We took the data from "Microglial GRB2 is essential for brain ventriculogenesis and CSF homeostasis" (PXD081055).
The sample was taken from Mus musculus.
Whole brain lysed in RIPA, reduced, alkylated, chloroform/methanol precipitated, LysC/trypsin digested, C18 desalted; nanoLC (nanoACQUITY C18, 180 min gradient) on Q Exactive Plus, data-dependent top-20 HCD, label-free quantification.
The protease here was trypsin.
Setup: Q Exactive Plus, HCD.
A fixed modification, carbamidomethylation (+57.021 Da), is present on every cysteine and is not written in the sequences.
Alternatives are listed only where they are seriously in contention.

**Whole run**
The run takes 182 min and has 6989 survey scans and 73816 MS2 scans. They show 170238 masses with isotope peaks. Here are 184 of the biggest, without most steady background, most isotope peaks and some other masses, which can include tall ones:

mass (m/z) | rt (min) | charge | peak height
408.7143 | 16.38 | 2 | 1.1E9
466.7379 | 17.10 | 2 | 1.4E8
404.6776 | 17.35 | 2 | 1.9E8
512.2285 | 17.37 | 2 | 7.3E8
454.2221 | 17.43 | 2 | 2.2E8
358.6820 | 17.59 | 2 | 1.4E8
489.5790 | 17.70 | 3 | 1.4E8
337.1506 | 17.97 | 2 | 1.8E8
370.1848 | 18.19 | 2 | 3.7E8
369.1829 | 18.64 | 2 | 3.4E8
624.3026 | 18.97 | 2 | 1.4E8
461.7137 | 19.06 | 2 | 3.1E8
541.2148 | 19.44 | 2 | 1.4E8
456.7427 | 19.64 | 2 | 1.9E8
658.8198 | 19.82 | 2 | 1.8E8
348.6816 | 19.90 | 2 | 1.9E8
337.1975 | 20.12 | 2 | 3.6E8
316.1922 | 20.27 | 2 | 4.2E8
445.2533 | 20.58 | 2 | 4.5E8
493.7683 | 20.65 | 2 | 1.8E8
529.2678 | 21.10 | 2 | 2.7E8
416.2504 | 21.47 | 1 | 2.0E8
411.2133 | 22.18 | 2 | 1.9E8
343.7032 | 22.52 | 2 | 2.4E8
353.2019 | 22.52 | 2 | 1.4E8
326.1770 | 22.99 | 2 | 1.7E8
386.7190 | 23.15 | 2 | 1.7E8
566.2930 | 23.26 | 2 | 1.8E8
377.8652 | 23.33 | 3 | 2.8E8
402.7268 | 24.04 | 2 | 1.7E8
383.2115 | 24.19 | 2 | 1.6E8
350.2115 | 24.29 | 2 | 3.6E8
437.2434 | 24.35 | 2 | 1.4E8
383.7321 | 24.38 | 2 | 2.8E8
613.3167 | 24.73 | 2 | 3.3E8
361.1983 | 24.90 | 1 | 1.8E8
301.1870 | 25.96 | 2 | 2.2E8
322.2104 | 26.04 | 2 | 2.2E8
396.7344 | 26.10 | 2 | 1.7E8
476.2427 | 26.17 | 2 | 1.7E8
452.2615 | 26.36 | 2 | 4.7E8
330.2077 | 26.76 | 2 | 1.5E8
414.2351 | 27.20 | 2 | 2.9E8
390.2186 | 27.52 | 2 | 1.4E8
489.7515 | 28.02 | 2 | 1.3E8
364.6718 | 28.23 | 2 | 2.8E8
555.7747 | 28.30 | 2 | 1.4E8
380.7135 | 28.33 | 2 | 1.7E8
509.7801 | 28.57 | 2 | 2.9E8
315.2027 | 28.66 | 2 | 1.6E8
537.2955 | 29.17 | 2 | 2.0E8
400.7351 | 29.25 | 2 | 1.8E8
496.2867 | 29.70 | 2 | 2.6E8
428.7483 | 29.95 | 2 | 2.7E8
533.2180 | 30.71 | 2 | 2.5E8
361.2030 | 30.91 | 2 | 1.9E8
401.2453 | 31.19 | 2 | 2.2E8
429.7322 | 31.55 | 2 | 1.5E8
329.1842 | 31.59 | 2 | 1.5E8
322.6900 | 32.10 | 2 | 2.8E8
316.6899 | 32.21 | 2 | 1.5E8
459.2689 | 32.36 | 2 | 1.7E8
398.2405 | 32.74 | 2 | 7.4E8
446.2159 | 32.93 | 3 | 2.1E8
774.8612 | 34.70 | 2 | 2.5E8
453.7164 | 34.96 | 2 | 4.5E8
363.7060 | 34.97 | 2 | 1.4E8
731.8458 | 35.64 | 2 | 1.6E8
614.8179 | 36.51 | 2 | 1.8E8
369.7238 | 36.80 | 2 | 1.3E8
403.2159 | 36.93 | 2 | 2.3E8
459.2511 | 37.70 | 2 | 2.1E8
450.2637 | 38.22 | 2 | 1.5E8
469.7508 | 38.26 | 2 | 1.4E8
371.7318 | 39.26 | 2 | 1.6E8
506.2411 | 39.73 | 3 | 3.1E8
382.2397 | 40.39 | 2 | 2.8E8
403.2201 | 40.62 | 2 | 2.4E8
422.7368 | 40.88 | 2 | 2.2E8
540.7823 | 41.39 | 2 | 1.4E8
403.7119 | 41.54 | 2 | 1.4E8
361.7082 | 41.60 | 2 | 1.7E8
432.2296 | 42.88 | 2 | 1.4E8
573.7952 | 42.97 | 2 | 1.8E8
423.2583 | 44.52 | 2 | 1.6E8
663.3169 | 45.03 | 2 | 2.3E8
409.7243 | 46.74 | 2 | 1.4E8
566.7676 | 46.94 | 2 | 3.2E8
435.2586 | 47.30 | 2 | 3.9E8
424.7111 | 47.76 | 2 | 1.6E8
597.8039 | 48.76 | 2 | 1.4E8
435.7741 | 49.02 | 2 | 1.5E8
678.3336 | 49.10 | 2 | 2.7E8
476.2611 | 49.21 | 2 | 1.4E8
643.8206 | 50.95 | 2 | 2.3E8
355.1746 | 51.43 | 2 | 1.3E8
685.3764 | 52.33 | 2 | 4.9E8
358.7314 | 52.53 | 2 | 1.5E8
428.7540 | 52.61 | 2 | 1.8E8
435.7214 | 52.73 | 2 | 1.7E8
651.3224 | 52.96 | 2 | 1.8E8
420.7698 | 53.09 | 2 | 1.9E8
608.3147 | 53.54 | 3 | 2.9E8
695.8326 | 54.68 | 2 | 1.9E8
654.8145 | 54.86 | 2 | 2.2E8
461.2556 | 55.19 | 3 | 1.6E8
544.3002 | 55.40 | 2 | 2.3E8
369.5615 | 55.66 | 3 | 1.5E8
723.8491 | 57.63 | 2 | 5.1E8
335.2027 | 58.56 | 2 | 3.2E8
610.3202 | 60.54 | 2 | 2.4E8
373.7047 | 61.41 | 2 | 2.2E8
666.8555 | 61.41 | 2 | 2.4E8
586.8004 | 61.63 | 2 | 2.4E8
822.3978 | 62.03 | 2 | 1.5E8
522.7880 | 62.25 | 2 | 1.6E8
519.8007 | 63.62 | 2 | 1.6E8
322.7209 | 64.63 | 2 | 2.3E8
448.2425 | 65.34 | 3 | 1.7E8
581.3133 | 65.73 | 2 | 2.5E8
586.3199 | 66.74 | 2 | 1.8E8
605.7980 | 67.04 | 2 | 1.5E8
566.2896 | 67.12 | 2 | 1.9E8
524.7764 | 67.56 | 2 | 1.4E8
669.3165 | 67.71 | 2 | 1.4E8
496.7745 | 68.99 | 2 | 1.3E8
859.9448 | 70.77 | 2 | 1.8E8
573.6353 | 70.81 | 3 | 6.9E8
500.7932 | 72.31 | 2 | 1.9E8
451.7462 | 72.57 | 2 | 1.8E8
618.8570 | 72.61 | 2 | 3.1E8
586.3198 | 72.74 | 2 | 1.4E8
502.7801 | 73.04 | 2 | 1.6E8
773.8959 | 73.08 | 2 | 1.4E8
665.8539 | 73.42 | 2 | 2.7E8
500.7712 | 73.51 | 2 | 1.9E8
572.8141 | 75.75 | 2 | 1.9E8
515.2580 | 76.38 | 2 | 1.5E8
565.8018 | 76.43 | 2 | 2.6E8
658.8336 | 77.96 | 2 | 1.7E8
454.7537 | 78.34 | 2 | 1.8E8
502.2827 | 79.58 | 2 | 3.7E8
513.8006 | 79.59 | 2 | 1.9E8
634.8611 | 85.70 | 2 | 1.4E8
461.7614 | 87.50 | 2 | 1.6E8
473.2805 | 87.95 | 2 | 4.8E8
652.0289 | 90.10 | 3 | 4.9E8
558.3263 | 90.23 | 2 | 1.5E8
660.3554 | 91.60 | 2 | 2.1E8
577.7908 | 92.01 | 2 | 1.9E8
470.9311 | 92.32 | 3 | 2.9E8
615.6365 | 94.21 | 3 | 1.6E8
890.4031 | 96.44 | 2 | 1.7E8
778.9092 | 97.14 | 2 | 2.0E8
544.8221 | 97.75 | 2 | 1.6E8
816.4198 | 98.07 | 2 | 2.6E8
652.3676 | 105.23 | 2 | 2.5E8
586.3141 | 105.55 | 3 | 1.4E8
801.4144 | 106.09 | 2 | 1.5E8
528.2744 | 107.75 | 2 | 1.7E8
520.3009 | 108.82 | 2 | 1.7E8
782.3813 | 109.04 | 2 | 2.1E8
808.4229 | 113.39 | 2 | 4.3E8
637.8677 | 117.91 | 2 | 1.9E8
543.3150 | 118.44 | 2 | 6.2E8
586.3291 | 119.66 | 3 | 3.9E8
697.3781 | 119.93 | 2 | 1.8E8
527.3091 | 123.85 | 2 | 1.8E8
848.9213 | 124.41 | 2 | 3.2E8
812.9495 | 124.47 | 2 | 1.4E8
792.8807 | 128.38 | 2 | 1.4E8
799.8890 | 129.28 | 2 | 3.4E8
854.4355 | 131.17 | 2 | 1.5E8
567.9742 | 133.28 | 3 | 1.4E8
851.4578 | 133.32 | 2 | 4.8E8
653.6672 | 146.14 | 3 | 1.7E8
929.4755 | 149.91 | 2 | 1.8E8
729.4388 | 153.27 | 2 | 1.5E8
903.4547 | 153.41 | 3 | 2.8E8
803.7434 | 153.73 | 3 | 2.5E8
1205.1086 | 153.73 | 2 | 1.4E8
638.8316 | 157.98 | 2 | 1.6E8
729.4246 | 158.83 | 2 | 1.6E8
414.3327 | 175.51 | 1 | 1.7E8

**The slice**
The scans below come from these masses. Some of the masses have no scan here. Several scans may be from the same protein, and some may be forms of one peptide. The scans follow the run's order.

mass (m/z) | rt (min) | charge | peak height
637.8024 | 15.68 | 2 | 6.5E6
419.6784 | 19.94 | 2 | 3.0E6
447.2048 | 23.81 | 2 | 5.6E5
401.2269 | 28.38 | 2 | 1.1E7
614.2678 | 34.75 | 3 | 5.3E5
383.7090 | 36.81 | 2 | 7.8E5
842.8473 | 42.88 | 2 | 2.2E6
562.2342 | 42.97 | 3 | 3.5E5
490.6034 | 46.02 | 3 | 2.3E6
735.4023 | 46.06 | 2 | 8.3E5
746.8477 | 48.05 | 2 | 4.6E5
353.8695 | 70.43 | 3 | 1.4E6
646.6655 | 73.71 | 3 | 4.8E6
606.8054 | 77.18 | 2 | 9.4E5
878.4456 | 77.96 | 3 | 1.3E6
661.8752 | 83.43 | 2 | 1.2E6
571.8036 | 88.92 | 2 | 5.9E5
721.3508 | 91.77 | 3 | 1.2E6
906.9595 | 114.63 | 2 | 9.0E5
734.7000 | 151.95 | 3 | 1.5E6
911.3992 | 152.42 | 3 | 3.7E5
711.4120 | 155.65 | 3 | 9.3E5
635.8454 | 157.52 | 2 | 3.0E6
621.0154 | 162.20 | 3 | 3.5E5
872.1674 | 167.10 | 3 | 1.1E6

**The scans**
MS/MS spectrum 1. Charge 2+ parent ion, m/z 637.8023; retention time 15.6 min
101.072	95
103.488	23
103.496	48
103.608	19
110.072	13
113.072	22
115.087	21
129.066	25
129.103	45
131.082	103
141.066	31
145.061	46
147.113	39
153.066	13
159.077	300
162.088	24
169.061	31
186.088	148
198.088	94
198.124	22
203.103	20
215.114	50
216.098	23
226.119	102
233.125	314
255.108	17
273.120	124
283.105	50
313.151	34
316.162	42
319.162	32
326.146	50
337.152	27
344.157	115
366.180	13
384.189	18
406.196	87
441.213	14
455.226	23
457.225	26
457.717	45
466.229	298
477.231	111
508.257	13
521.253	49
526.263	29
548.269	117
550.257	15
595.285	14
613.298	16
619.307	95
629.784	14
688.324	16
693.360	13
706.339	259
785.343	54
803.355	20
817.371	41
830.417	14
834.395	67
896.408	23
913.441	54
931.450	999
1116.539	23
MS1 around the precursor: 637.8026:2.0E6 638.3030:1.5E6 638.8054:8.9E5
Assignments: 101.07: immonium Q | 129.10: y1-H2O | 131.08: a2 | 141.07: b2-H2O | 145.06: SG internal | 147.11: y1 | 159.08: b2 | 186.09: GQ internal | 198.09: b3-H2O | 198.12: QP-CO internal | 216.10: b3 | 226.12: QP internal | 255.11: SGQ-H2O internal | 273.12: SGQ internal | 313.15: PQS internal | 316.16: a4 | 319.16: y3 | 326.15: b4-H2O | 344.16: b4 | 384.19: PQSA internal | 406.20: y4 | 441.21: b5 | 455.23: PQSAA internal | 457.23: y10-H2O²⁺ | 457.72: y10-NH3²⁺ | 466.23: y10²⁺ | 477.23: y5 | 521.25: y11-H2O²⁺ | 526.26: PQSAAA internal | 548.27: y6 | 550.26: y12-NH3²⁺ | 619.31: y7 | 688.32: y8-H2O | 706.34: y8 | 817.37: y9-NH3 | 834.40: y9 | 913.44: y10-H2O | 931.45: y10 | 1116.54: y12
Ranked matches:
#1 ASGQPQSAAASGDK, probability 99%

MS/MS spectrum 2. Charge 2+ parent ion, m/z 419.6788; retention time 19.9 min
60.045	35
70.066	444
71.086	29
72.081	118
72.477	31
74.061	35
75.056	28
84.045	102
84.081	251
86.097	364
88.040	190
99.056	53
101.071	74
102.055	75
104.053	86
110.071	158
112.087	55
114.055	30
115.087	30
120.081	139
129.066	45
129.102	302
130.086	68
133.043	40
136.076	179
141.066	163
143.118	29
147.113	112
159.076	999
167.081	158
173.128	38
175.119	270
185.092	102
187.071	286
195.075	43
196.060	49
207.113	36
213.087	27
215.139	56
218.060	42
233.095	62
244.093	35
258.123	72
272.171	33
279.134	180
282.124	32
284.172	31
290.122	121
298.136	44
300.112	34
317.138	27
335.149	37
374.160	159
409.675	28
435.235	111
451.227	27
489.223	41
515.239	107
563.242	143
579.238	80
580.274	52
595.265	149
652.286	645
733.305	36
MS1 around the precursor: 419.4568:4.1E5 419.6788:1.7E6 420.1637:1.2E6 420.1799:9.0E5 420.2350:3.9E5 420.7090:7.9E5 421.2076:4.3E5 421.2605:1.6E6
Assignments: 70.07: immonium P | 88.04: a1 | 101.07: AG-CO internal | 112.09: immonium R-NH3 | 129.07: AG internal | 133.04: immonium C(cam) | 136.08: immonium Y | 159.08: a2 | 187.07: b2 | 218.06: GC internal | 244.09: b3 | 279.13: y2 | 298.14: y4²⁺ | 317.14: CR internal | 374.16: GCR internal | 435.24: y3 | 595.27: y4 | 652.29: y5
Ranked matches:
#1 DAGCRPY, probability 85%
#2 another sequence or form, probability 15%

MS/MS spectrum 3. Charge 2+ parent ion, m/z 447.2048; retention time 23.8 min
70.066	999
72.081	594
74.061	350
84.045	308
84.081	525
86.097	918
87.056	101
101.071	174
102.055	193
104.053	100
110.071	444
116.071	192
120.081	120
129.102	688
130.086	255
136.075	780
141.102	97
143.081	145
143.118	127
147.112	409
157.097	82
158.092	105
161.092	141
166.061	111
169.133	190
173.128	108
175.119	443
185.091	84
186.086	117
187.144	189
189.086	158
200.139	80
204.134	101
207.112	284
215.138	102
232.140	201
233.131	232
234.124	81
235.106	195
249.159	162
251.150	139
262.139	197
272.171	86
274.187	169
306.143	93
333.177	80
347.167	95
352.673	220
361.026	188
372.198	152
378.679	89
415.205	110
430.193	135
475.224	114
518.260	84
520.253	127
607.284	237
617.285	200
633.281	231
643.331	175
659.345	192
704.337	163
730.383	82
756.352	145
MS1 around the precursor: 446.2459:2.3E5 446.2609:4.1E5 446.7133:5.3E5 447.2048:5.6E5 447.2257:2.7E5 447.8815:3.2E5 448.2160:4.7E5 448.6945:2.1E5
Assignments: 72.08: immonium V | 84.05: immonium E-H2O | 86.10: immonium L/I | 102.06: immonium E | 104.05: immonium M | 158.09: y1-NH3 | 175.12: y1 | 233.13: a2 | 274.19: y2 | 415.21: p-CH4SO²⁺ | 518.26: y4 | 633.28: y5
Ranked matches:
#1 M(ox)IDDEVR, probability 98%

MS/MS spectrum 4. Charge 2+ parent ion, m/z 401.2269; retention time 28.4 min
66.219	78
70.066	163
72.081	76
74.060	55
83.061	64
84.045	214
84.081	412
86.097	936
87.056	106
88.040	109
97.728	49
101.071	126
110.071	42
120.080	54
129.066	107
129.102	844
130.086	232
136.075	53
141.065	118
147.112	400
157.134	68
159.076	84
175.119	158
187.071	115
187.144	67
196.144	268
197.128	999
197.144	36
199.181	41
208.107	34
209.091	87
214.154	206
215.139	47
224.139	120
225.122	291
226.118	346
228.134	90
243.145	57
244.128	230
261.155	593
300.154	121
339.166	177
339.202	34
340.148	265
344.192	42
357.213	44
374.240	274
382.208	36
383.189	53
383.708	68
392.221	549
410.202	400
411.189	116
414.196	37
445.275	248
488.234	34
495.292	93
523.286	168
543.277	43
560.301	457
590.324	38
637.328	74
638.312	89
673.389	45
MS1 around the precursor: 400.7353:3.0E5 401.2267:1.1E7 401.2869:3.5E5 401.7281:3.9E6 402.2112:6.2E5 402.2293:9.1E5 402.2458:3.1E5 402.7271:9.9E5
Assignments: 84.05: immonium Q-NH3 | 84.08: immonium K-NH3 | 86.10: immonium L/I | 87.06: immonium N | 88.04: immonium D | 101.07: a1 | 129.10: y1-H2O | 130.09: y1-NH3 | 147.11: y1 | 159.08: DA-CO internal | 187.07: DA internal | 214.15: a2 | 224.14: b2-H2O | 225.12: b2-NH3 | 228.13: LN internal | 243.15: y2-H2O | 244.13: y2-NH3 | 261.16: y2 | 300.15: LDA internal | 339.17: b3-H2O | 340.15: b3-NH3 | 357.21: y3-NH3 | 374.24: y3 | 392.22: p-H2O²⁺ | 410.20: b4-H2O | 411.19: b4-NH3 | 414.20: DALN internal | 445.28: y4 | 523.29: b5-H2O | 543.28: y5-NH3 | 560.30: y5 | 637.33: b6-H2O | 638.31: b6-NH3 | 673.39: y6
Ranked matches:
#1 QLDALNK, probability 70%
#2 QLDAINK, probability 30%
Leucine and isoleucine cannot be told apart here.

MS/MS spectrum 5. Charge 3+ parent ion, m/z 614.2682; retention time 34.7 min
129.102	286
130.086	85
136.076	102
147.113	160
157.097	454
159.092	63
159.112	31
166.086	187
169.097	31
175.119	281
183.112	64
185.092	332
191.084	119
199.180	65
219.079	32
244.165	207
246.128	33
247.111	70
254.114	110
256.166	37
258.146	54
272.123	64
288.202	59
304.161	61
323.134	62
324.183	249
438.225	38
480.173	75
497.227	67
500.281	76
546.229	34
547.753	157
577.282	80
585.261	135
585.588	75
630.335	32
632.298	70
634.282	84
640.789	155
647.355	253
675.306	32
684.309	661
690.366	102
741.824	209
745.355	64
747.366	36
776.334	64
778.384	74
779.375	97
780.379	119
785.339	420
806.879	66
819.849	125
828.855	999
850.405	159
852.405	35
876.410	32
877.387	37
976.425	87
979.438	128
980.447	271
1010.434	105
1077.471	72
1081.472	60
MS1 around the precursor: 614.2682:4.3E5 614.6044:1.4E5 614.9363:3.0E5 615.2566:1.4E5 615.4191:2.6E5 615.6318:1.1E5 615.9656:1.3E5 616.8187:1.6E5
Assignments: 157.10: a2 | 159.09: immonium W | 175.12: y1 | 185.09: b2 | 254.11: b3-H2O | 272.12: b3 | 324.18: y6²⁺ | 497.23: y9²⁺ | 547.75: y10²⁺ | 630.34: y6-NH3 | 640.79: y11²⁺ | 647.36: y6 | 675.31: y12-H2O²⁺ | 684.31: y12²⁺ | 741.82: y13²⁺ | 745.36: y7-NH3 | 776.33: y14-H2O²⁺ | 785.34: y14²⁺ | 819.85: y15-H2O²⁺ | 828.86: y15²⁺ | 877.39: y16²⁺ | 976.43: y9-NH3 | 1077.47: y10-NH3
Ranked matches:
#1 SPSSDSWTCADASTGRR, probability 99%

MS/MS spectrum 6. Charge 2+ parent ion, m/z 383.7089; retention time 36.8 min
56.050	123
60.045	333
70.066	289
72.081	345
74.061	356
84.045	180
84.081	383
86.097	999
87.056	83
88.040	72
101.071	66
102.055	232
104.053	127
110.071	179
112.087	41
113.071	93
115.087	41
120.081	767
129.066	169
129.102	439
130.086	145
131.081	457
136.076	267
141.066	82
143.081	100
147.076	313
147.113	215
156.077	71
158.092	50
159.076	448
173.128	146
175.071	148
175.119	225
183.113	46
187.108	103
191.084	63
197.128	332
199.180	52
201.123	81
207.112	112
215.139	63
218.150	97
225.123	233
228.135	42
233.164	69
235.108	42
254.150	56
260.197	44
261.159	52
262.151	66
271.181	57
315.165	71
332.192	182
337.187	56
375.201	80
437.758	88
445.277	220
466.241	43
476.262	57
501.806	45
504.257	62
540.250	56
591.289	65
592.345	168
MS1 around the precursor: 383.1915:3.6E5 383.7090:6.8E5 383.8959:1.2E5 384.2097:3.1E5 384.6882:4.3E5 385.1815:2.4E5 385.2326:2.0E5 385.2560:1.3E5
Assignments: 60.05: a1 | 84.08: immonium K-NH3 | 86.10: immonium L/I | 87.06: immonium N | 120.08: immonium F | 129.10: y1-H2O | 130.09: y1-NH3 | 147.08: a2 | 147.11: y1 | 175.07: b2 | 201.12: y2-NH3 | 218.15: y2 | 315.17: y3-NH3 | 332.19: y3 | 375.20: FLN internal | 445.28: y4 | 592.35: y5
Ranked matches:
#1 SSFLNAK, probability 99%

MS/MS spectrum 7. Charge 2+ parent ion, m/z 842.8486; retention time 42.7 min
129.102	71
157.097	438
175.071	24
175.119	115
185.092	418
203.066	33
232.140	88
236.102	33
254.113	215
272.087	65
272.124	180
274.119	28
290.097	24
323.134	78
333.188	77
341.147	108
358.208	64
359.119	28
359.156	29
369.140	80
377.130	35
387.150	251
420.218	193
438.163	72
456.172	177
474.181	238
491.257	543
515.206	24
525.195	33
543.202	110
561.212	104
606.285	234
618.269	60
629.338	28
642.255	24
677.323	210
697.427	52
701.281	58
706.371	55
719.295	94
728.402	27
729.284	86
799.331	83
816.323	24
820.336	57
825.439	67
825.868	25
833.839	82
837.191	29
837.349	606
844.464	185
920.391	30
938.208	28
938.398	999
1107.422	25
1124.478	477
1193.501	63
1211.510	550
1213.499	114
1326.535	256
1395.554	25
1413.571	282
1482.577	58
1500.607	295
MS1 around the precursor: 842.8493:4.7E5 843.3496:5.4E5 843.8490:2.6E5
Relative to scan 5, this peptide measures about 156.10 Da lighter. Recurring here: that scan's b2, b3 and y1. Moved by the same mass, divided by the ion's charge: that scan's y6 to 491.26 (y5 here), y16²⁺ to 799.33 (y15²⁺ here).
Assignments: 157.10: a2 | 175.07: SS internal | 175.12: y1 | 185.09: b2 | 203.07: SD internal | 232.14: y2 | 254.11: b3-H2O | 272.09: SSD-H2O internal | 272.12: b3 | 274.12: SW internal | 290.10: SSD internal | 333.19: y3 | 341.15: b4-H2O | 359.16: b4 | 377.13: SSDS internal | 387.15: PSSD internal | 420.22: y4 | 456.17: b5-H2O | 474.18: b5 | 491.26: y5 | 543.20: b6-H2O | 561.21: b6 | 606.29: y6 | 677.32: y7 | 729.28: b7-H2O | 799.33: y15²⁺ | 833.84: p-H2O²⁺ | 837.35: y8 | 920.39: y9-H2O | 938.40: y9 | 1124.48: y10 | 1193.50: y11-H2O | 1211.51: y11 | 1326.54: y12 | 1395.55: y13-H2O | 1413.57: y13 | 1500.61: y14
Ranked matches:
#1 SPSSDSWTCADASTGR, probability 99%

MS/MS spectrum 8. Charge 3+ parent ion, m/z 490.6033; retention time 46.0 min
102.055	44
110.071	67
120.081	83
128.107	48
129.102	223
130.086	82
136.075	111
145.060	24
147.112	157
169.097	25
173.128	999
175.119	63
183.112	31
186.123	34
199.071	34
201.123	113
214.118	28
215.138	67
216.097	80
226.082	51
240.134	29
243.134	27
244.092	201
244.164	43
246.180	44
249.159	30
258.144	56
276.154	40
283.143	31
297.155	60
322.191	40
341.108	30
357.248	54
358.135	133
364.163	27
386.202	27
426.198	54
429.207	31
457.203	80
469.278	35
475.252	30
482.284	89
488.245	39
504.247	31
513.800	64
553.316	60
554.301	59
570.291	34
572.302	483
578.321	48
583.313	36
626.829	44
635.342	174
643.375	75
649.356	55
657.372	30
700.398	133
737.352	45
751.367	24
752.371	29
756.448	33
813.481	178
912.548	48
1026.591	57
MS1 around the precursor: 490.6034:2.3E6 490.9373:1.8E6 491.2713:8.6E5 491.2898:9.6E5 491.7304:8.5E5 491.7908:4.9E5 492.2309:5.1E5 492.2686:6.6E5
Assignments: 102.06: immonium E | 129.10: y1-H2O | 130.09: y1-NH3 | 147.11: y1 | 169.10: PA internal | 173.13: a2 | 183.11: b2-H2O | 186.12: NV-CO internal | 201.12: b2 | 214.12: NV internal | 216.10: NE-CO internal | 226.08: NE-H2O internal | 244.09: NE internal | 258.14: y2-H2O | 276.15: y2 | 297.16: b3-H2O | 358.14: NEN internal | 386.20: y3-H2O | 426.20: b4-H2O | 457.20: NENV internal | 475.25: y4 | 513.80: y9²⁺ | 572.30: y5 | 578.32: y10²⁺ | 626.83: y11-NH3²⁺ | 635.34: y11²⁺ | 700.40: y6 | 813.48: y7 | 912.55: y8 | 1026.59: y9
Ranked matches:
#1 SLNENVLKPAQEK, probability 99%

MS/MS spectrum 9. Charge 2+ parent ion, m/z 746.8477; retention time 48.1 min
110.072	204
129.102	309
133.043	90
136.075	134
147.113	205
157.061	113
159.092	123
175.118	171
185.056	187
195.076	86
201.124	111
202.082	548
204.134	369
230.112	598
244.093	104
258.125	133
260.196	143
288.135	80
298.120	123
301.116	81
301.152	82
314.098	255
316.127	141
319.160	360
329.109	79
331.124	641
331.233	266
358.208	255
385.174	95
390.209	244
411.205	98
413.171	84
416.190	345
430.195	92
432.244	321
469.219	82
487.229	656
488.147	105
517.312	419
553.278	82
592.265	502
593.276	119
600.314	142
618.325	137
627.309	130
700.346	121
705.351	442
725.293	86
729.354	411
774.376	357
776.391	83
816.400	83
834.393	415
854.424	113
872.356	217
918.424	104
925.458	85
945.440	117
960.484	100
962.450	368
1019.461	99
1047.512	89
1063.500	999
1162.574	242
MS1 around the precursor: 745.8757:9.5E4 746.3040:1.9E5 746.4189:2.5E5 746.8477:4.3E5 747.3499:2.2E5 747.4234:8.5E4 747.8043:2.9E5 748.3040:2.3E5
Assignments: 175.12: y1 | 185.06: b2-NH3 | 201.12: VT internal | 202.08: b2 | 230.11: TQ internal | 244.09: NE internal | 314.10: b3-NH3 | 331.12: b3 | 390.21: y3 | 413.17: b4-NH3 | 430.20: b4 | 487.23: y4-H2O | 592.27: y5 | 705.35: y6 | 834.39: y7 | 962.45: y8 | 1063.50: y9 | 1162.57: y10
Ranked matches:
#1 SNEVTQEISDNTR, probability 99%

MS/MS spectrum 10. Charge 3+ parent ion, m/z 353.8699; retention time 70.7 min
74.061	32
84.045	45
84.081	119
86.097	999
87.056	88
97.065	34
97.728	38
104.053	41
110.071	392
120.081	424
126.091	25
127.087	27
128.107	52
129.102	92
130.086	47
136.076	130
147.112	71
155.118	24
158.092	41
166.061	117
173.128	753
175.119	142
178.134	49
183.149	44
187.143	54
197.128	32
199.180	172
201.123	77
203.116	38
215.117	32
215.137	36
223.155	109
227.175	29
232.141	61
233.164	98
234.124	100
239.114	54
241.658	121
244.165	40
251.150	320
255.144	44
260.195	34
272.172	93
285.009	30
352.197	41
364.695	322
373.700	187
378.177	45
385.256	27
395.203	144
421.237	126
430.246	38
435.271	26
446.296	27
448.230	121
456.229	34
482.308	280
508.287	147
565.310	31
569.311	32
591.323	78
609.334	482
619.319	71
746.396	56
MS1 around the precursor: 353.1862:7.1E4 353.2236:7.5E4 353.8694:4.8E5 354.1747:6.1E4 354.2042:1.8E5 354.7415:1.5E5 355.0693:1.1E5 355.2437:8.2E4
Assignments: 74.06: immonium T | 86.10: immonium L/I | 110.07: immonium H | 136.08: immonium Y | 158.09: y1-NH3 | 173.13: a2 | 175.12: y1 | 187.14: TL-CO internal | 197.13: TL-H2O internal | 199.18: LL-CO internal | 201.12: b2 | 215.14: TL internal | 223.16: LH-CO internal | 227.18: LL internal | 232.14: y2 | 239.11: HT internal | 251.15: LH internal | 352.20: LHT internal | 364.70: y6-H2O²⁺ | 373.70: y6²⁺ | 378.18: y3-NH3 | 395.20: y3 | 421.24: y7-H2O²⁺ | 430.25: y7²⁺ | 508.29: y4 | 591.32: y5-H2O | 609.33: y5 | 746.40: y6
Ranked matches:
#1 SLLHTLYGR, probability 99%

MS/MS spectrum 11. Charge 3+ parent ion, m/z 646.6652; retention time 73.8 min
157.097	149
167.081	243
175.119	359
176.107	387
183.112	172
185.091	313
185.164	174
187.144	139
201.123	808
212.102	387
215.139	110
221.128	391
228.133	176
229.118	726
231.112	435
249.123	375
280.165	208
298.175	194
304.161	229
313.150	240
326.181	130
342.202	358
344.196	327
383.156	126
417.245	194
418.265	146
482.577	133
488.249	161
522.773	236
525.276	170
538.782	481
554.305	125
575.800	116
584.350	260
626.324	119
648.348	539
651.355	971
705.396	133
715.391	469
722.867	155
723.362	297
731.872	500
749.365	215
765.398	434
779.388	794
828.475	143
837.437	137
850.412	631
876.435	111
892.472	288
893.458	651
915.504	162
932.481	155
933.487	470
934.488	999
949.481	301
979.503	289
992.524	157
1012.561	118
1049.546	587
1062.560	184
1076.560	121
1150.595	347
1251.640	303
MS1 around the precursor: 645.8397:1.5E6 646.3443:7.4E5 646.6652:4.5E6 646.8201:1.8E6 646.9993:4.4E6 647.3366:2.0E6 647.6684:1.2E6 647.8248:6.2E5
Assignments: 175.12: y1 | 221.13: a2 | 231.11: b2-H2O | 249.12: b2 | 304.16: y2 | 313.15: PNT internal | 326.18: y5²⁺ | 344.20: b3-H2O | 417.25: y3 | 488.25: y8-NH3²⁺ | 525.28: y9²⁺ | 554.31: y4 | 575.80: y10²⁺ | 626.32: y11²⁺ | 651.36: y5 | 722.87: y13-H2O²⁺ | 723.36: y13-NH3²⁺ | 731.87: y13²⁺ | 765.40: y6 | 876.44: y7-NH3 | 893.46: y7 | 992.52: y8 | 1049.55: y9 | 1150.60: y10 | 1251.64: y11
Ranked matches:
#1 FTLNPNTTGVQNPHIER, probability 99%
Looks chimeric with: TDPSIMGGM(ox)IVR, charge 2, m/z 646.82; its peaks: 648.35: y6 | 779.39: y7 | 892.47: y8 | 979.50: y9 | 1076.56: y10

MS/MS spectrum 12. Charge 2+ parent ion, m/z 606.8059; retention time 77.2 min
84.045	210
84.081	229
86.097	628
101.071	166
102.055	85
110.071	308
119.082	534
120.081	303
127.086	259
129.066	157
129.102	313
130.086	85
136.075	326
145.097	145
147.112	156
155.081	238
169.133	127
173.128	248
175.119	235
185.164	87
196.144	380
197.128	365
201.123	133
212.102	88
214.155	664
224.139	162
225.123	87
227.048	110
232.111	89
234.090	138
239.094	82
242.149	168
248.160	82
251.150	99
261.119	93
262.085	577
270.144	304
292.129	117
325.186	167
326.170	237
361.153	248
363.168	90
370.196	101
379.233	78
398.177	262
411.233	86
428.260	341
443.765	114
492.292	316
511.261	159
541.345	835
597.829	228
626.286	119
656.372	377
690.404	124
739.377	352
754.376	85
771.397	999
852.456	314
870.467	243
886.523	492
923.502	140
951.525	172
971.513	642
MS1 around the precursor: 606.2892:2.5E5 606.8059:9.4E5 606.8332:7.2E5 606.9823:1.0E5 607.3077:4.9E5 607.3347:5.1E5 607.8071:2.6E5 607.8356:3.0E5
Assignments: 84.05: immonium Q-NH3 | 86.10: immonium L/I | 101.07: immonium Q | 110.07: immonium H | 129.07: y1-H2O | 234.09: a2 | 261.12: y2 | 262.09: b2 | 361.15: b3 | 398.18: y3 | 511.26: y4 | 626.29: y5 | 739.38: y6 | 852.46: y7 | 951.53: y8
Ranked matches:
#1 TCVILDLHNQ, probability 99%

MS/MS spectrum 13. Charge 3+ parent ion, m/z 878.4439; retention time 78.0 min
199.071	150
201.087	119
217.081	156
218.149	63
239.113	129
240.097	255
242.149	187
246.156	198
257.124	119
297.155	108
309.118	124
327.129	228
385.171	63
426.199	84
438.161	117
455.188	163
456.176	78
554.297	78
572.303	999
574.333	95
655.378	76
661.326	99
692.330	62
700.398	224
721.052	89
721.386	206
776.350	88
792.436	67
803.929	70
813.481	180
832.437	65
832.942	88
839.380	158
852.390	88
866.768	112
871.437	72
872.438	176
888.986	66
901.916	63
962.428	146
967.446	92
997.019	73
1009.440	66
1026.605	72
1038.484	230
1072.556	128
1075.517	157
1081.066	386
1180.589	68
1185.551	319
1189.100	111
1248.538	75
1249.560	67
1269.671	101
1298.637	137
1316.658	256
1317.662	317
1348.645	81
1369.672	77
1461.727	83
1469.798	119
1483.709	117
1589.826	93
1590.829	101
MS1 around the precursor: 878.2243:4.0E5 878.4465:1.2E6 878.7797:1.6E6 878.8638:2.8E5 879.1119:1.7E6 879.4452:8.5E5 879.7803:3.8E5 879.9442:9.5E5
Relative to scan 8, this peptide measures about 1163.52 Da heavier. The peaks in common include scan 8's y5, y6 and y7.
Assignments: 199.07: SE-H2O internal | 217.08: SE internal | 239.11: b2-H2O | 240.10: b2-NH3 | 257.12: b2 | 297.16: PAQ internal | 327.13: b3-NH3 | 385.17: SEPA internal | 426.20: PAQE internal | 455.19: b4-H2O | 456.18: b4-NH3 | 554.30: y5-H2O | 572.30: y5 | 700.40: y6 | 803.93: y14²⁺ | 813.48: y7 | 832.44: y15²⁺ | 832.94: y15²⁺+i | 852.39: b16-H2O²⁺ | 872.44: p-H2O³⁺ | 888.99: y16²⁺ | 901.92: b17-H2O²⁺ | 997.02: y18²⁺ | 1072.56: y20-NH3²⁺ | 1081.07: y20²⁺ | 1180.59: y22-NH3²⁺ | 1189.10: y22²⁺ | 1269.67: y11 | 1469.80: y13 | 1589.83: y14-NH3 | 1590.83: y14-NH3+i
Ranked matches:
#1 QQSEPASELGHSLNENVLKPAQEK, probability 99%

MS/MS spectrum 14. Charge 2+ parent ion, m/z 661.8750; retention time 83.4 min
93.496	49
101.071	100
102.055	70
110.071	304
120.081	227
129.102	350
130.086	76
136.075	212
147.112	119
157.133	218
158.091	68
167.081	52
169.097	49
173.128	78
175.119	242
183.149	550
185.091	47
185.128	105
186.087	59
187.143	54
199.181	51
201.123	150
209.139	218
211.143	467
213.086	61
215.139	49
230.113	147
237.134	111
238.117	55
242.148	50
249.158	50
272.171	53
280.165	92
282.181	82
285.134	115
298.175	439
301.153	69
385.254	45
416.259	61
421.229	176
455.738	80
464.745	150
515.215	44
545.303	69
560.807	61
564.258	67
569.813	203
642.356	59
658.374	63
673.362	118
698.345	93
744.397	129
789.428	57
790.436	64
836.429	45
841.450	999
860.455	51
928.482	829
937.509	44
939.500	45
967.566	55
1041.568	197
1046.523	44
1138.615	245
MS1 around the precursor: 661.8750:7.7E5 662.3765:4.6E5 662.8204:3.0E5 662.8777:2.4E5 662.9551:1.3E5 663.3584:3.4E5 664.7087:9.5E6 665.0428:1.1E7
Assignments: 101.07: immonium Q | 102.06: immonium E | 157.13: a2 | 158.09: y1-NH3 | 167.08: SP-H2O internal | 169.10: PA internal | 173.13: LS-CO internal | 175.12: y1 | 183.15: LP-CO internal | 185.09: SP internal | 185.13: b2 | 201.12: LS internal | 211.14: LP internal | 242.15: LQ internal | 280.17: PLS-H2O internal | 282.18: b3 | 298.18: PLS internal | 416.26: y3 | 421.23: y7²⁺ | 455.74: y8-H2O²⁺ | 464.75: y8²⁺ | 545.30: y4 | 560.81: y10-H2O²⁺ | 569.81: y10²⁺ | 673.36: y5 | 744.40: y6 | 841.45: y7 | 928.48: y8 | 1041.57: y9 | 1138.62: y10
Ranked matches:
#1 ALPLSPAQELQR, probability 99%

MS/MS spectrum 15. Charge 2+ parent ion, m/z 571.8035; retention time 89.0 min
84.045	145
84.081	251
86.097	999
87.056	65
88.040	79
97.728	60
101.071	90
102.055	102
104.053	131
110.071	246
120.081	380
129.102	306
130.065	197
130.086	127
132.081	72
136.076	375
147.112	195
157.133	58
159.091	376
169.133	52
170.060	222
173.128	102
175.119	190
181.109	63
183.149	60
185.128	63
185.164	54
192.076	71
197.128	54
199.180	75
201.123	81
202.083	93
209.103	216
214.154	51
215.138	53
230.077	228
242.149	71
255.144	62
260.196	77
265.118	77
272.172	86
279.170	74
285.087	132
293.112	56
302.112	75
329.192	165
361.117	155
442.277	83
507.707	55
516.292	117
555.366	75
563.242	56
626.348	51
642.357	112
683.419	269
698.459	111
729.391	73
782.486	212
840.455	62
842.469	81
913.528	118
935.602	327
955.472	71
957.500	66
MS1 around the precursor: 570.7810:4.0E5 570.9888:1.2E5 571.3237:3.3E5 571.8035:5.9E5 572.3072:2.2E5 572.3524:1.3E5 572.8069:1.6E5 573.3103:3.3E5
Assignments: 84.05: immonium Q-NH3 | 86.10: immonium L/I | 87.06: a1 | 88.04: immonium D | 101.07: immonium Q | 104.05: immonium M | 175.12: y1 | 202.08: a2 | 230.08: b2 | 255.14: y2-NH3 | 272.17: y2 | 329.19: y3 | 361.12: b3 | 442.28: y4 | 555.37: y5 | 683.42: y6 | 782.49: y7 | 913.53: y8
Ranked matches:
#1 NDMVQLLGPR, probability 99%

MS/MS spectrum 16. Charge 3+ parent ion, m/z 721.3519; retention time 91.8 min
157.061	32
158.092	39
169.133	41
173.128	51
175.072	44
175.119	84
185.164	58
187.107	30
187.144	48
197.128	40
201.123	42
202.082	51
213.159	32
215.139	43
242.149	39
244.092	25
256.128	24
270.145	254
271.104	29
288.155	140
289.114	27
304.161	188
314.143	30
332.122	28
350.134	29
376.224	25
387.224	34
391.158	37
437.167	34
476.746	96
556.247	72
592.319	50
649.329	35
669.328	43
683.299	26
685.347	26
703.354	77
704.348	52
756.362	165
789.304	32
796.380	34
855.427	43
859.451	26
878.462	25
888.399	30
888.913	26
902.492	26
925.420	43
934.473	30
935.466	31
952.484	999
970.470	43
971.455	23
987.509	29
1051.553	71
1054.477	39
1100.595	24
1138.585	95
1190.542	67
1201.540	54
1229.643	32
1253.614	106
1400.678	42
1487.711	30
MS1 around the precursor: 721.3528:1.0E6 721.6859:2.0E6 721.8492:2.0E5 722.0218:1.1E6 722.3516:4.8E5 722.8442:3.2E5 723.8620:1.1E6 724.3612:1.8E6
Assignments: 157.06: b2-H2O | 158.09: y1-NH3 | 169.13: VP-CO internal | 173.13: SI-CO internal | 175.07: b2 | 175.12: y1 | 185.16: IV-CO internal | 187.11: VS internal | 197.13: VP internal | 201.12: SI internal | 202.08: SN internal | 213.16: IV internal | 270.15: b3-H2O | 271.10: SNS-H2O internal | 288.16: b3 | 289.11: SNS internal | 304.16: y2 | 332.12: SFD-H2O internal | 350.13: SFD internal | 387.22: b4 | 437.17: SSFD internal | 476.75: y8²⁺ | 556.25: y4 | 649.33: PVSLHD internal | 669.33: y5 | 756.36: y6 | 855.43: y7 | 934.47: y8-H2O | 935.47: y8-NH3 | 952.48: y8 | 1051.55: y9 | 1138.59: y10 | 1253.61: y11 | 1400.68: y12 | 1487.71: y13
Ranked matches:
#1 SSIVSNSSFDSVPVSLHDER, probability 99%

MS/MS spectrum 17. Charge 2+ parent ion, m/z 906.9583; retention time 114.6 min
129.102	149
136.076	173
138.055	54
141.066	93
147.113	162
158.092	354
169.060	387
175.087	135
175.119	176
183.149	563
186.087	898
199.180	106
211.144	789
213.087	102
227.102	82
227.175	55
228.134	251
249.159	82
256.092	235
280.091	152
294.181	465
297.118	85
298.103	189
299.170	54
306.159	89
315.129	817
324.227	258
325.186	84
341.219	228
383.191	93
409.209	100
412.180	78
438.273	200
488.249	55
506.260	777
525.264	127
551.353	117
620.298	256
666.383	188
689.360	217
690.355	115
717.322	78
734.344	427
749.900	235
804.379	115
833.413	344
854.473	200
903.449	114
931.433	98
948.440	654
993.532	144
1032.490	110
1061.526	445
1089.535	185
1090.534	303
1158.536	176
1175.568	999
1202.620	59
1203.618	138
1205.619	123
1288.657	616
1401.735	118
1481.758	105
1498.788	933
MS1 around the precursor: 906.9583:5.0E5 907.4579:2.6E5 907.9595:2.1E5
Assignments: 129.10: y1-H2O | 147.11: y1 | 158.09: a2 | 169.06: b2-NH3 | 183.15: PL-CO internal | 186.09: b2 | 199.18: LI-CO internal | 211.14: PL internal | 213.09: PD internal | 227.10: EP internal | 227.18: LI internal | 228.13: IN internal | 294.18: y2 | 297.12: b3-H2O | 298.10: b3-NH3 | 315.13: b3 | 324.23: PLI internal | 341.22: LIN internal | 409.21: y3 | 412.18: b4 | 438.27: PLIN internal | 488.25: y4-H2O | 506.26: y4 | 525.26: b5 | 551.35: PLINL internal | 620.30: y5 | 666.38: PLINLD internal | 717.32: y6-NH3 | 734.34: y6 | 749.90: y13²⁺ | 833.41: y7 | 948.44: y8 | 1061.53: y9 | 1158.54: y10-NH3 | 1175.57: y10 | 1288.66: y11 | 1401.74: y12 | 1481.76: y13-NH3 | 1498.79: y13
Ranked matches:
#1 NAEPLINLDVNNPDFK, probability 99%

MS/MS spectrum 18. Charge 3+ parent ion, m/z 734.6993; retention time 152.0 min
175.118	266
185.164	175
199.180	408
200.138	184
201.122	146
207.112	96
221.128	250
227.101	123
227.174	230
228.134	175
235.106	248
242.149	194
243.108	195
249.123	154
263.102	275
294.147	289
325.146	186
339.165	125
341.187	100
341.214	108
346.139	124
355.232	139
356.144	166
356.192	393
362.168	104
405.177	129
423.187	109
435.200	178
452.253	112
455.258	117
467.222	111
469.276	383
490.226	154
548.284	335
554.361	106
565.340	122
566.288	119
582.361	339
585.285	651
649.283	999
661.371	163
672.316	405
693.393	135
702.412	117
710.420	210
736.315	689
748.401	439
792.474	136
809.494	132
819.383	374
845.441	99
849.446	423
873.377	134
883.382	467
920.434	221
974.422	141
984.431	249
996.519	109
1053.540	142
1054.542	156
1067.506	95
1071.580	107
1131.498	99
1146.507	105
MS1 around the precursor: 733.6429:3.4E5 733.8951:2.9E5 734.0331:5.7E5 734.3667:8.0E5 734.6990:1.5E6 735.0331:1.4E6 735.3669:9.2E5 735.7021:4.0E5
Assignments: 199.18: a2 | 200.14: NI-CO internal | 207.11: FS-CO internal | 221.13: FT-CO internal | 227.10: PE internal | 227.17: b2 | 228.13: NI internal | 235.11: FS internal | 242.15: LQ internal | 243.11: QN internal | 249.12: FT internal | 263.10: FD internal | 294.15: y2 | 325.15: y5²⁺ | 341.21: IQV internal | 355.23: b3 | 356.14: PEE internal | 356.19: LQN internal | 362.17: VFD internal | 405.18: y3-H2O | 423.19: y3 | 452.25: b4-NH3 | 455.26: NIQV internal | 469.28: b4 | 490.23: QVFD internal | 554.36: a5 | 582.36: b5 | 585.29: y5-CH4SO | 649.28: y5 | 672.32: y6-CH4SO | 693.39: b6-NH3 | 710.42: b6 | 736.32: y6 | 819.38: y7-CH4SO | 883.38: y7 | 920.43: y8-CH4SO | 984.43: y8 | 1067.51: y9-CH4SO | 1071.58: b9 | 1131.50: y9
Ranked matches:
#1 ILQNIQVFDFTFSPEEM(ox)K, probability 99%

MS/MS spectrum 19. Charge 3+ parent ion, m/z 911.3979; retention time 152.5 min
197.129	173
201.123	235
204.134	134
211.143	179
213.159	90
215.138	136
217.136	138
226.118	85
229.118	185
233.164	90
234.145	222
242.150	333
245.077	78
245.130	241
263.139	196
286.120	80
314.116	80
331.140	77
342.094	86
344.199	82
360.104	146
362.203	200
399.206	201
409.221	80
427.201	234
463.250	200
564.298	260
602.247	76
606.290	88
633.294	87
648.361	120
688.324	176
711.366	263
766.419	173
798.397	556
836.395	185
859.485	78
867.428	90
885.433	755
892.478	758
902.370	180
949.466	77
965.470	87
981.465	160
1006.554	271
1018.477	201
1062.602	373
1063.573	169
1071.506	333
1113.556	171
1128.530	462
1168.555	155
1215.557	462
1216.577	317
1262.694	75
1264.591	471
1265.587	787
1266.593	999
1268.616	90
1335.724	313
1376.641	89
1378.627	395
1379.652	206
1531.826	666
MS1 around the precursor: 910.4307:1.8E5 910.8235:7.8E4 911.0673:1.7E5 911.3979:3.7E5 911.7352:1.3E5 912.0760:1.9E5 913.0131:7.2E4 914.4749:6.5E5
Assignments: 234.15: y2 | 245.08: b2 | 331.14: SGW internal | 342.09: b3-H2O | 360.10: b3 | 362.20: y4 | 463.25: y5 | 564.30: y6 | 602.25: b5-H2O | 711.37: y7 | 798.40: y8 | 885.43: y9 | 1071.51: y10 | 1128.53: y11 | 1215.56: y12 | 1378.63: y13
Ranked matches:
#1 EDDFLNNAM(ox)SSLYSGWSSFTTGASK via the M+1 peak, probability 70%
#2 EDDFLNN(deam)AM(ox)SSLYSGWSSFTTGASK, probability 15%
#3 EDDFLN(deam)NAM(ox)SSLYSGWSSFTTGASK, probability 15%
The 1 Da shift has two readings: isotope or deamidation.

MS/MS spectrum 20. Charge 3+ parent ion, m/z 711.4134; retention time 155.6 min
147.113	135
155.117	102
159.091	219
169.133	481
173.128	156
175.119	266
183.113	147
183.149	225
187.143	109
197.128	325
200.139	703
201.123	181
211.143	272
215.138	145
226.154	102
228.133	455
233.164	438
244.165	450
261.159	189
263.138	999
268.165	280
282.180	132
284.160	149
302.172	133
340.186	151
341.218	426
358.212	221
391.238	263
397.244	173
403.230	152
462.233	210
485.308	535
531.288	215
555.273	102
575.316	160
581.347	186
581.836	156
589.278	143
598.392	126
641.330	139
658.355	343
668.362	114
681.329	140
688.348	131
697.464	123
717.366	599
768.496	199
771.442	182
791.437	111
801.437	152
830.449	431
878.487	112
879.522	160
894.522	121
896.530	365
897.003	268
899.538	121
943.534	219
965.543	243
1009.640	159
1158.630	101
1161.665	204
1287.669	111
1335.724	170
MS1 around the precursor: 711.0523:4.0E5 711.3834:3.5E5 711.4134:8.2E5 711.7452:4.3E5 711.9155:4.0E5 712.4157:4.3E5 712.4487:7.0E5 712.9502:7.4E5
Assignments: 147.11: y1 | 200.14: a2 | 226.15: y2-H2O | 228.13: b2 | 244.17: y2 | 341.22: b3 | 589.28: y5 | 668.36: y12²⁺ | 688.35: y6 | 791.44: y14²⁺ | 801.44: y7 | 1335.72: y12
Ranked matches:
#1 NLLPLFVGHNLLLVSEEPK, probability 90%

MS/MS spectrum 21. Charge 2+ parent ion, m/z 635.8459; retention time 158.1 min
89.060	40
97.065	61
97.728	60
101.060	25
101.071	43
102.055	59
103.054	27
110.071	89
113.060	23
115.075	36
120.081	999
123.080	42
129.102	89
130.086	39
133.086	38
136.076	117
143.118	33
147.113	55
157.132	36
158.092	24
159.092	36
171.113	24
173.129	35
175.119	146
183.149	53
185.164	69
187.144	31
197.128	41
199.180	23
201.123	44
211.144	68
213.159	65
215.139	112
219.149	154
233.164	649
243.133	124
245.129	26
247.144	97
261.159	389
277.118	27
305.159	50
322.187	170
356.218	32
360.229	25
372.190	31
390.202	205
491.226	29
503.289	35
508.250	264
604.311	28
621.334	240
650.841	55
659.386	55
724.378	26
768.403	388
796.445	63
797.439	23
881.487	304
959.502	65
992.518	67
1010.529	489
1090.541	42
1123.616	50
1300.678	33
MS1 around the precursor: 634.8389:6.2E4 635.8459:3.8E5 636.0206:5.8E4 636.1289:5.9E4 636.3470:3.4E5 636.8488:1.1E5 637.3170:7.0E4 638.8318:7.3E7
Assignments: 102.06: immonium E | 120.08: immonium F | 143.12: LG-CO internal | 158.09: y1-NH3 | 171.11: LG internal | 175.12: y1 | 215.14: LE-CO internal | 233.16: a2 | 243.13: LE internal | 261.16: b2 | 277.12: EF internal | 305.16: y2-NH3 | 322.19: y2 | 356.22: LEL internal | 372.19: b3-H2O | 390.20: b3 | 491.23: y4-NH3 | 503.29: b4 | 508.25: y4 | 604.31: y5-NH3 | 621.33: y5 | 768.40: y6 | 881.49: y7 | 992.52: y8-H2O | 1010.53: y8 | 1123.62: y9
Ranked matches:
#1 FLELFLGEFR, probability 99%

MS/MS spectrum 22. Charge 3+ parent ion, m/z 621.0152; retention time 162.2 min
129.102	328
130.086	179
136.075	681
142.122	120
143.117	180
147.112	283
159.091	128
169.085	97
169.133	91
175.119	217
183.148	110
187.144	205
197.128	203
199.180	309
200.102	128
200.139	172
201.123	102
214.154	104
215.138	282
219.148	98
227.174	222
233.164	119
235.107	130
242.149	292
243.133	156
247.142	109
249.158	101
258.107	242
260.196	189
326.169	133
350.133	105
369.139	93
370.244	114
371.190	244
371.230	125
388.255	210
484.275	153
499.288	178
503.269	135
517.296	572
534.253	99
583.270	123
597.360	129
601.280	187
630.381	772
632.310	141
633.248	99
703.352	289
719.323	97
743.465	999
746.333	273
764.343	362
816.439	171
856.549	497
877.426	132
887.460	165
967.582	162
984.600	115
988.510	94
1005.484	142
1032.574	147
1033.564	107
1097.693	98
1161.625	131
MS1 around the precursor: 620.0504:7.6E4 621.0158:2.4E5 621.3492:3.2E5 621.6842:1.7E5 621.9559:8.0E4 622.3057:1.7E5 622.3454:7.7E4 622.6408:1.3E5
Assignments: 129.10: y1-H2O | 130.09: y1-NH3 | 136.08: immonium Y | 147.11: y1 | 187.14: a2 | 197.13: b2-H2O | 199.18: IL-CO internal | 214.15: LQ-CO internal | 215.14: b2 | 227.17: IL internal | 235.11: AY internal | 242.15: LQ internal | 243.13: IE internal | 258.11: EQ internal | 260.20: y2 | 326.17: b3-H2O | 350.13: DAY internal | 370.24: y3-H2O | 371.19: IEQ internal | 371.23: y3-NH3 | 388.26: y3 | 484.28: LIEQ internal | 499.29: y4-H2O | 517.30: y4 | 583.27: b6-H2O | 601.28: b6 | 630.38: y5 | 743.47: y6 | 746.33: b7-H2O | 764.34: b7 | 856.55: y7 | 877.43: b8 | 967.58: y8-NH3 | 984.60: y8 | 1005.48: b9 | 1097.69: y9
Ranked matches:
#1 LTEADAYLQILIEQLK, probability 99%

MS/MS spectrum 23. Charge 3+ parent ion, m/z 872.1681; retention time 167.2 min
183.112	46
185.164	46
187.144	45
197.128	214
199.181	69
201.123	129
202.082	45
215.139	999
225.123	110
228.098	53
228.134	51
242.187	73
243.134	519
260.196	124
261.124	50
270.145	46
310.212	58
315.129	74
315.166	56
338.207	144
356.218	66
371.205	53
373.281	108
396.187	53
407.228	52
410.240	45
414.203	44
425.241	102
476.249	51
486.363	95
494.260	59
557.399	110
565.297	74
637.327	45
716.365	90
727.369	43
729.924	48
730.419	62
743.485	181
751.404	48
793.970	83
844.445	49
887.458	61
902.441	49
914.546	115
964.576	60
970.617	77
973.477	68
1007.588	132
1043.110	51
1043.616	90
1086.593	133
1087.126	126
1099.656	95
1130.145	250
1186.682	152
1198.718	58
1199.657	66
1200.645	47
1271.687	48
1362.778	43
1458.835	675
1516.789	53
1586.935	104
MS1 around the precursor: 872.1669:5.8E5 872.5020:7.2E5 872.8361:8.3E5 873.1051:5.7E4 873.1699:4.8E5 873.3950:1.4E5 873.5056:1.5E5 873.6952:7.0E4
Assignments: 183.11: IS-H2O internal | 187.14: y3²⁺ | 201.12: IS internal | 215.14: a2 | 225.12: b2-H2O | 228.13: NI internal | 242.19: y2-H2O | 243.13: b2 | 260.20: y2 | 261.12: PY internal | 315.17: SVAG internal | 338.21: b3-H2O | 356.22: b3 | 371.21: IWA internal | 373.28: y3 | 425.24: b4-H2O | 486.36: y4 | 557.40: y5 | 716.37: PYVENI internal | 729.92: y12²⁺ | 743.49: y6 | 793.97: y13²⁺ | 914.55: y16²⁺ | 970.62: y8 | 1007.59: y18²⁺ | 1043.11: y19²⁺ | 1043.62: y19²⁺+i | 1099.66: y9 | 1130.15: y21²⁺ | 1186.68: y22²⁺ | 1198.72: y10 | 1458.84: y12 | 1586.94: y13
Ranked matches:
#1 EIISSASVAGLKPYVENIWALLLK, probability 99%

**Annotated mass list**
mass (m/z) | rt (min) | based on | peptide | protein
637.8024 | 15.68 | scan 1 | ASGQPQSAAASGDK | Arfgap1
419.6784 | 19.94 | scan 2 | DAGCRPY | Map2k4
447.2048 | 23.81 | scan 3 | M(ox)IDDEVR | Afg3l2
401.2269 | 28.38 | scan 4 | QLDALNK (I or L uncertain) | Akr1a1 (or a close relative)
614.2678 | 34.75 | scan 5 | SPSSDSWTCADASTGRR | Arfgap1
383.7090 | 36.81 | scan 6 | SSFLNAK | Rapgef2
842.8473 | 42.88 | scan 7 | SPSSDSWTCADASTGR | Arfgap1
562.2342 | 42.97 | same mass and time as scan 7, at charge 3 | SPSSDSWTCADASTGR | Arfgap1
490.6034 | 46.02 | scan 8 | SLNENVLKPAQEK | Arfgap1
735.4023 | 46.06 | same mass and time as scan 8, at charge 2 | SLNENVLKPAQEK | Arfgap1
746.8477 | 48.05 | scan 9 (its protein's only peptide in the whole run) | SNEVTQEISDNTR | Map4k3 (rests on one peptide)
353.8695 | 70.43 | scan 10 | SLLHTLYGR | Sdha
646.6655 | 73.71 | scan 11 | FTLNPNTTGVQNPHIER | Map2k4
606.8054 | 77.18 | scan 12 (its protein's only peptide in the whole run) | TCVILDLHNQ | Asph (rests on one peptide)
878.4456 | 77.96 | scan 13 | QQSEPASELGHSLNENVLKPAQEK | a variant or close relative of Arfgap1
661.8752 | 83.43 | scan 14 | ALPLSPAQELQR | Rin1
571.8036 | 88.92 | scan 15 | NDMVQLLGPR | Afg3l2
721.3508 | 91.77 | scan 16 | SSIVSNSSFDSVPVSLHDER | Rapgef2
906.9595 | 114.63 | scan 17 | NAEPLINLDVNNPDFK | RTRAF
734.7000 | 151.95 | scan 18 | ILQNIQVFDFTFSPEEM(ox)K | Akr1a1
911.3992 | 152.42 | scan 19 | EDDFLNNAM(ox)SSLYSGWSSFTTGASK via the M+1 peak (uncertain) | Arfgap1
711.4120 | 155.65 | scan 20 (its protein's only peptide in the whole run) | NLLPLFVGHNLLLVSEEPK | Mrpl10 (rests on one peptide)
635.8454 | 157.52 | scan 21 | FLELFLGEFR | Ppm1e
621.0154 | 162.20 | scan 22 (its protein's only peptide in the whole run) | LTEADAYLQILIEQLK | Osbpl9 (rests on one peptide)
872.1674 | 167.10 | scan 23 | EIISSASVAGLKPYVENIWALLLK | Cand1

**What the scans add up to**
- Scans 1, 5, 7, 8, 13 and 19: 6 peptides of ADP-ribosylation factor GTPase-activating protein 1 (Arfgap1, Q9EPJ9) or of its close relatives.
- Scans 2 and 11: 2 peptides of Dual specificity mitogen-activated protein kinase kinase 4 (Map2k4, P47809). These scans cover residues 57-73 and 261-267 of its 397 residues.
- Scans 3 and 15: 2 peptides of Mitochondrial inner membrane m-AAA protease component AFG3L2 (Afg3l2, Q8JZQ2). These scans cover residues 695-701 and 738-747 of its 802 residues.
- Scans 4 and 18: 2 peptides of Aldo-keto reductase family 1 member A1 (Akr1a1, Q9JII6). These scans cover residues 270-294 of its 325 residues. 1 of the peptides could also come from a close relative.
- Scans 6 and 16: 2 peptides of Rap guanine nucleotide exchange factor 2 (Rapgef2, Q8CHG7). These scans cover residues 959-965 and 1151-1170 of its 1496 residues.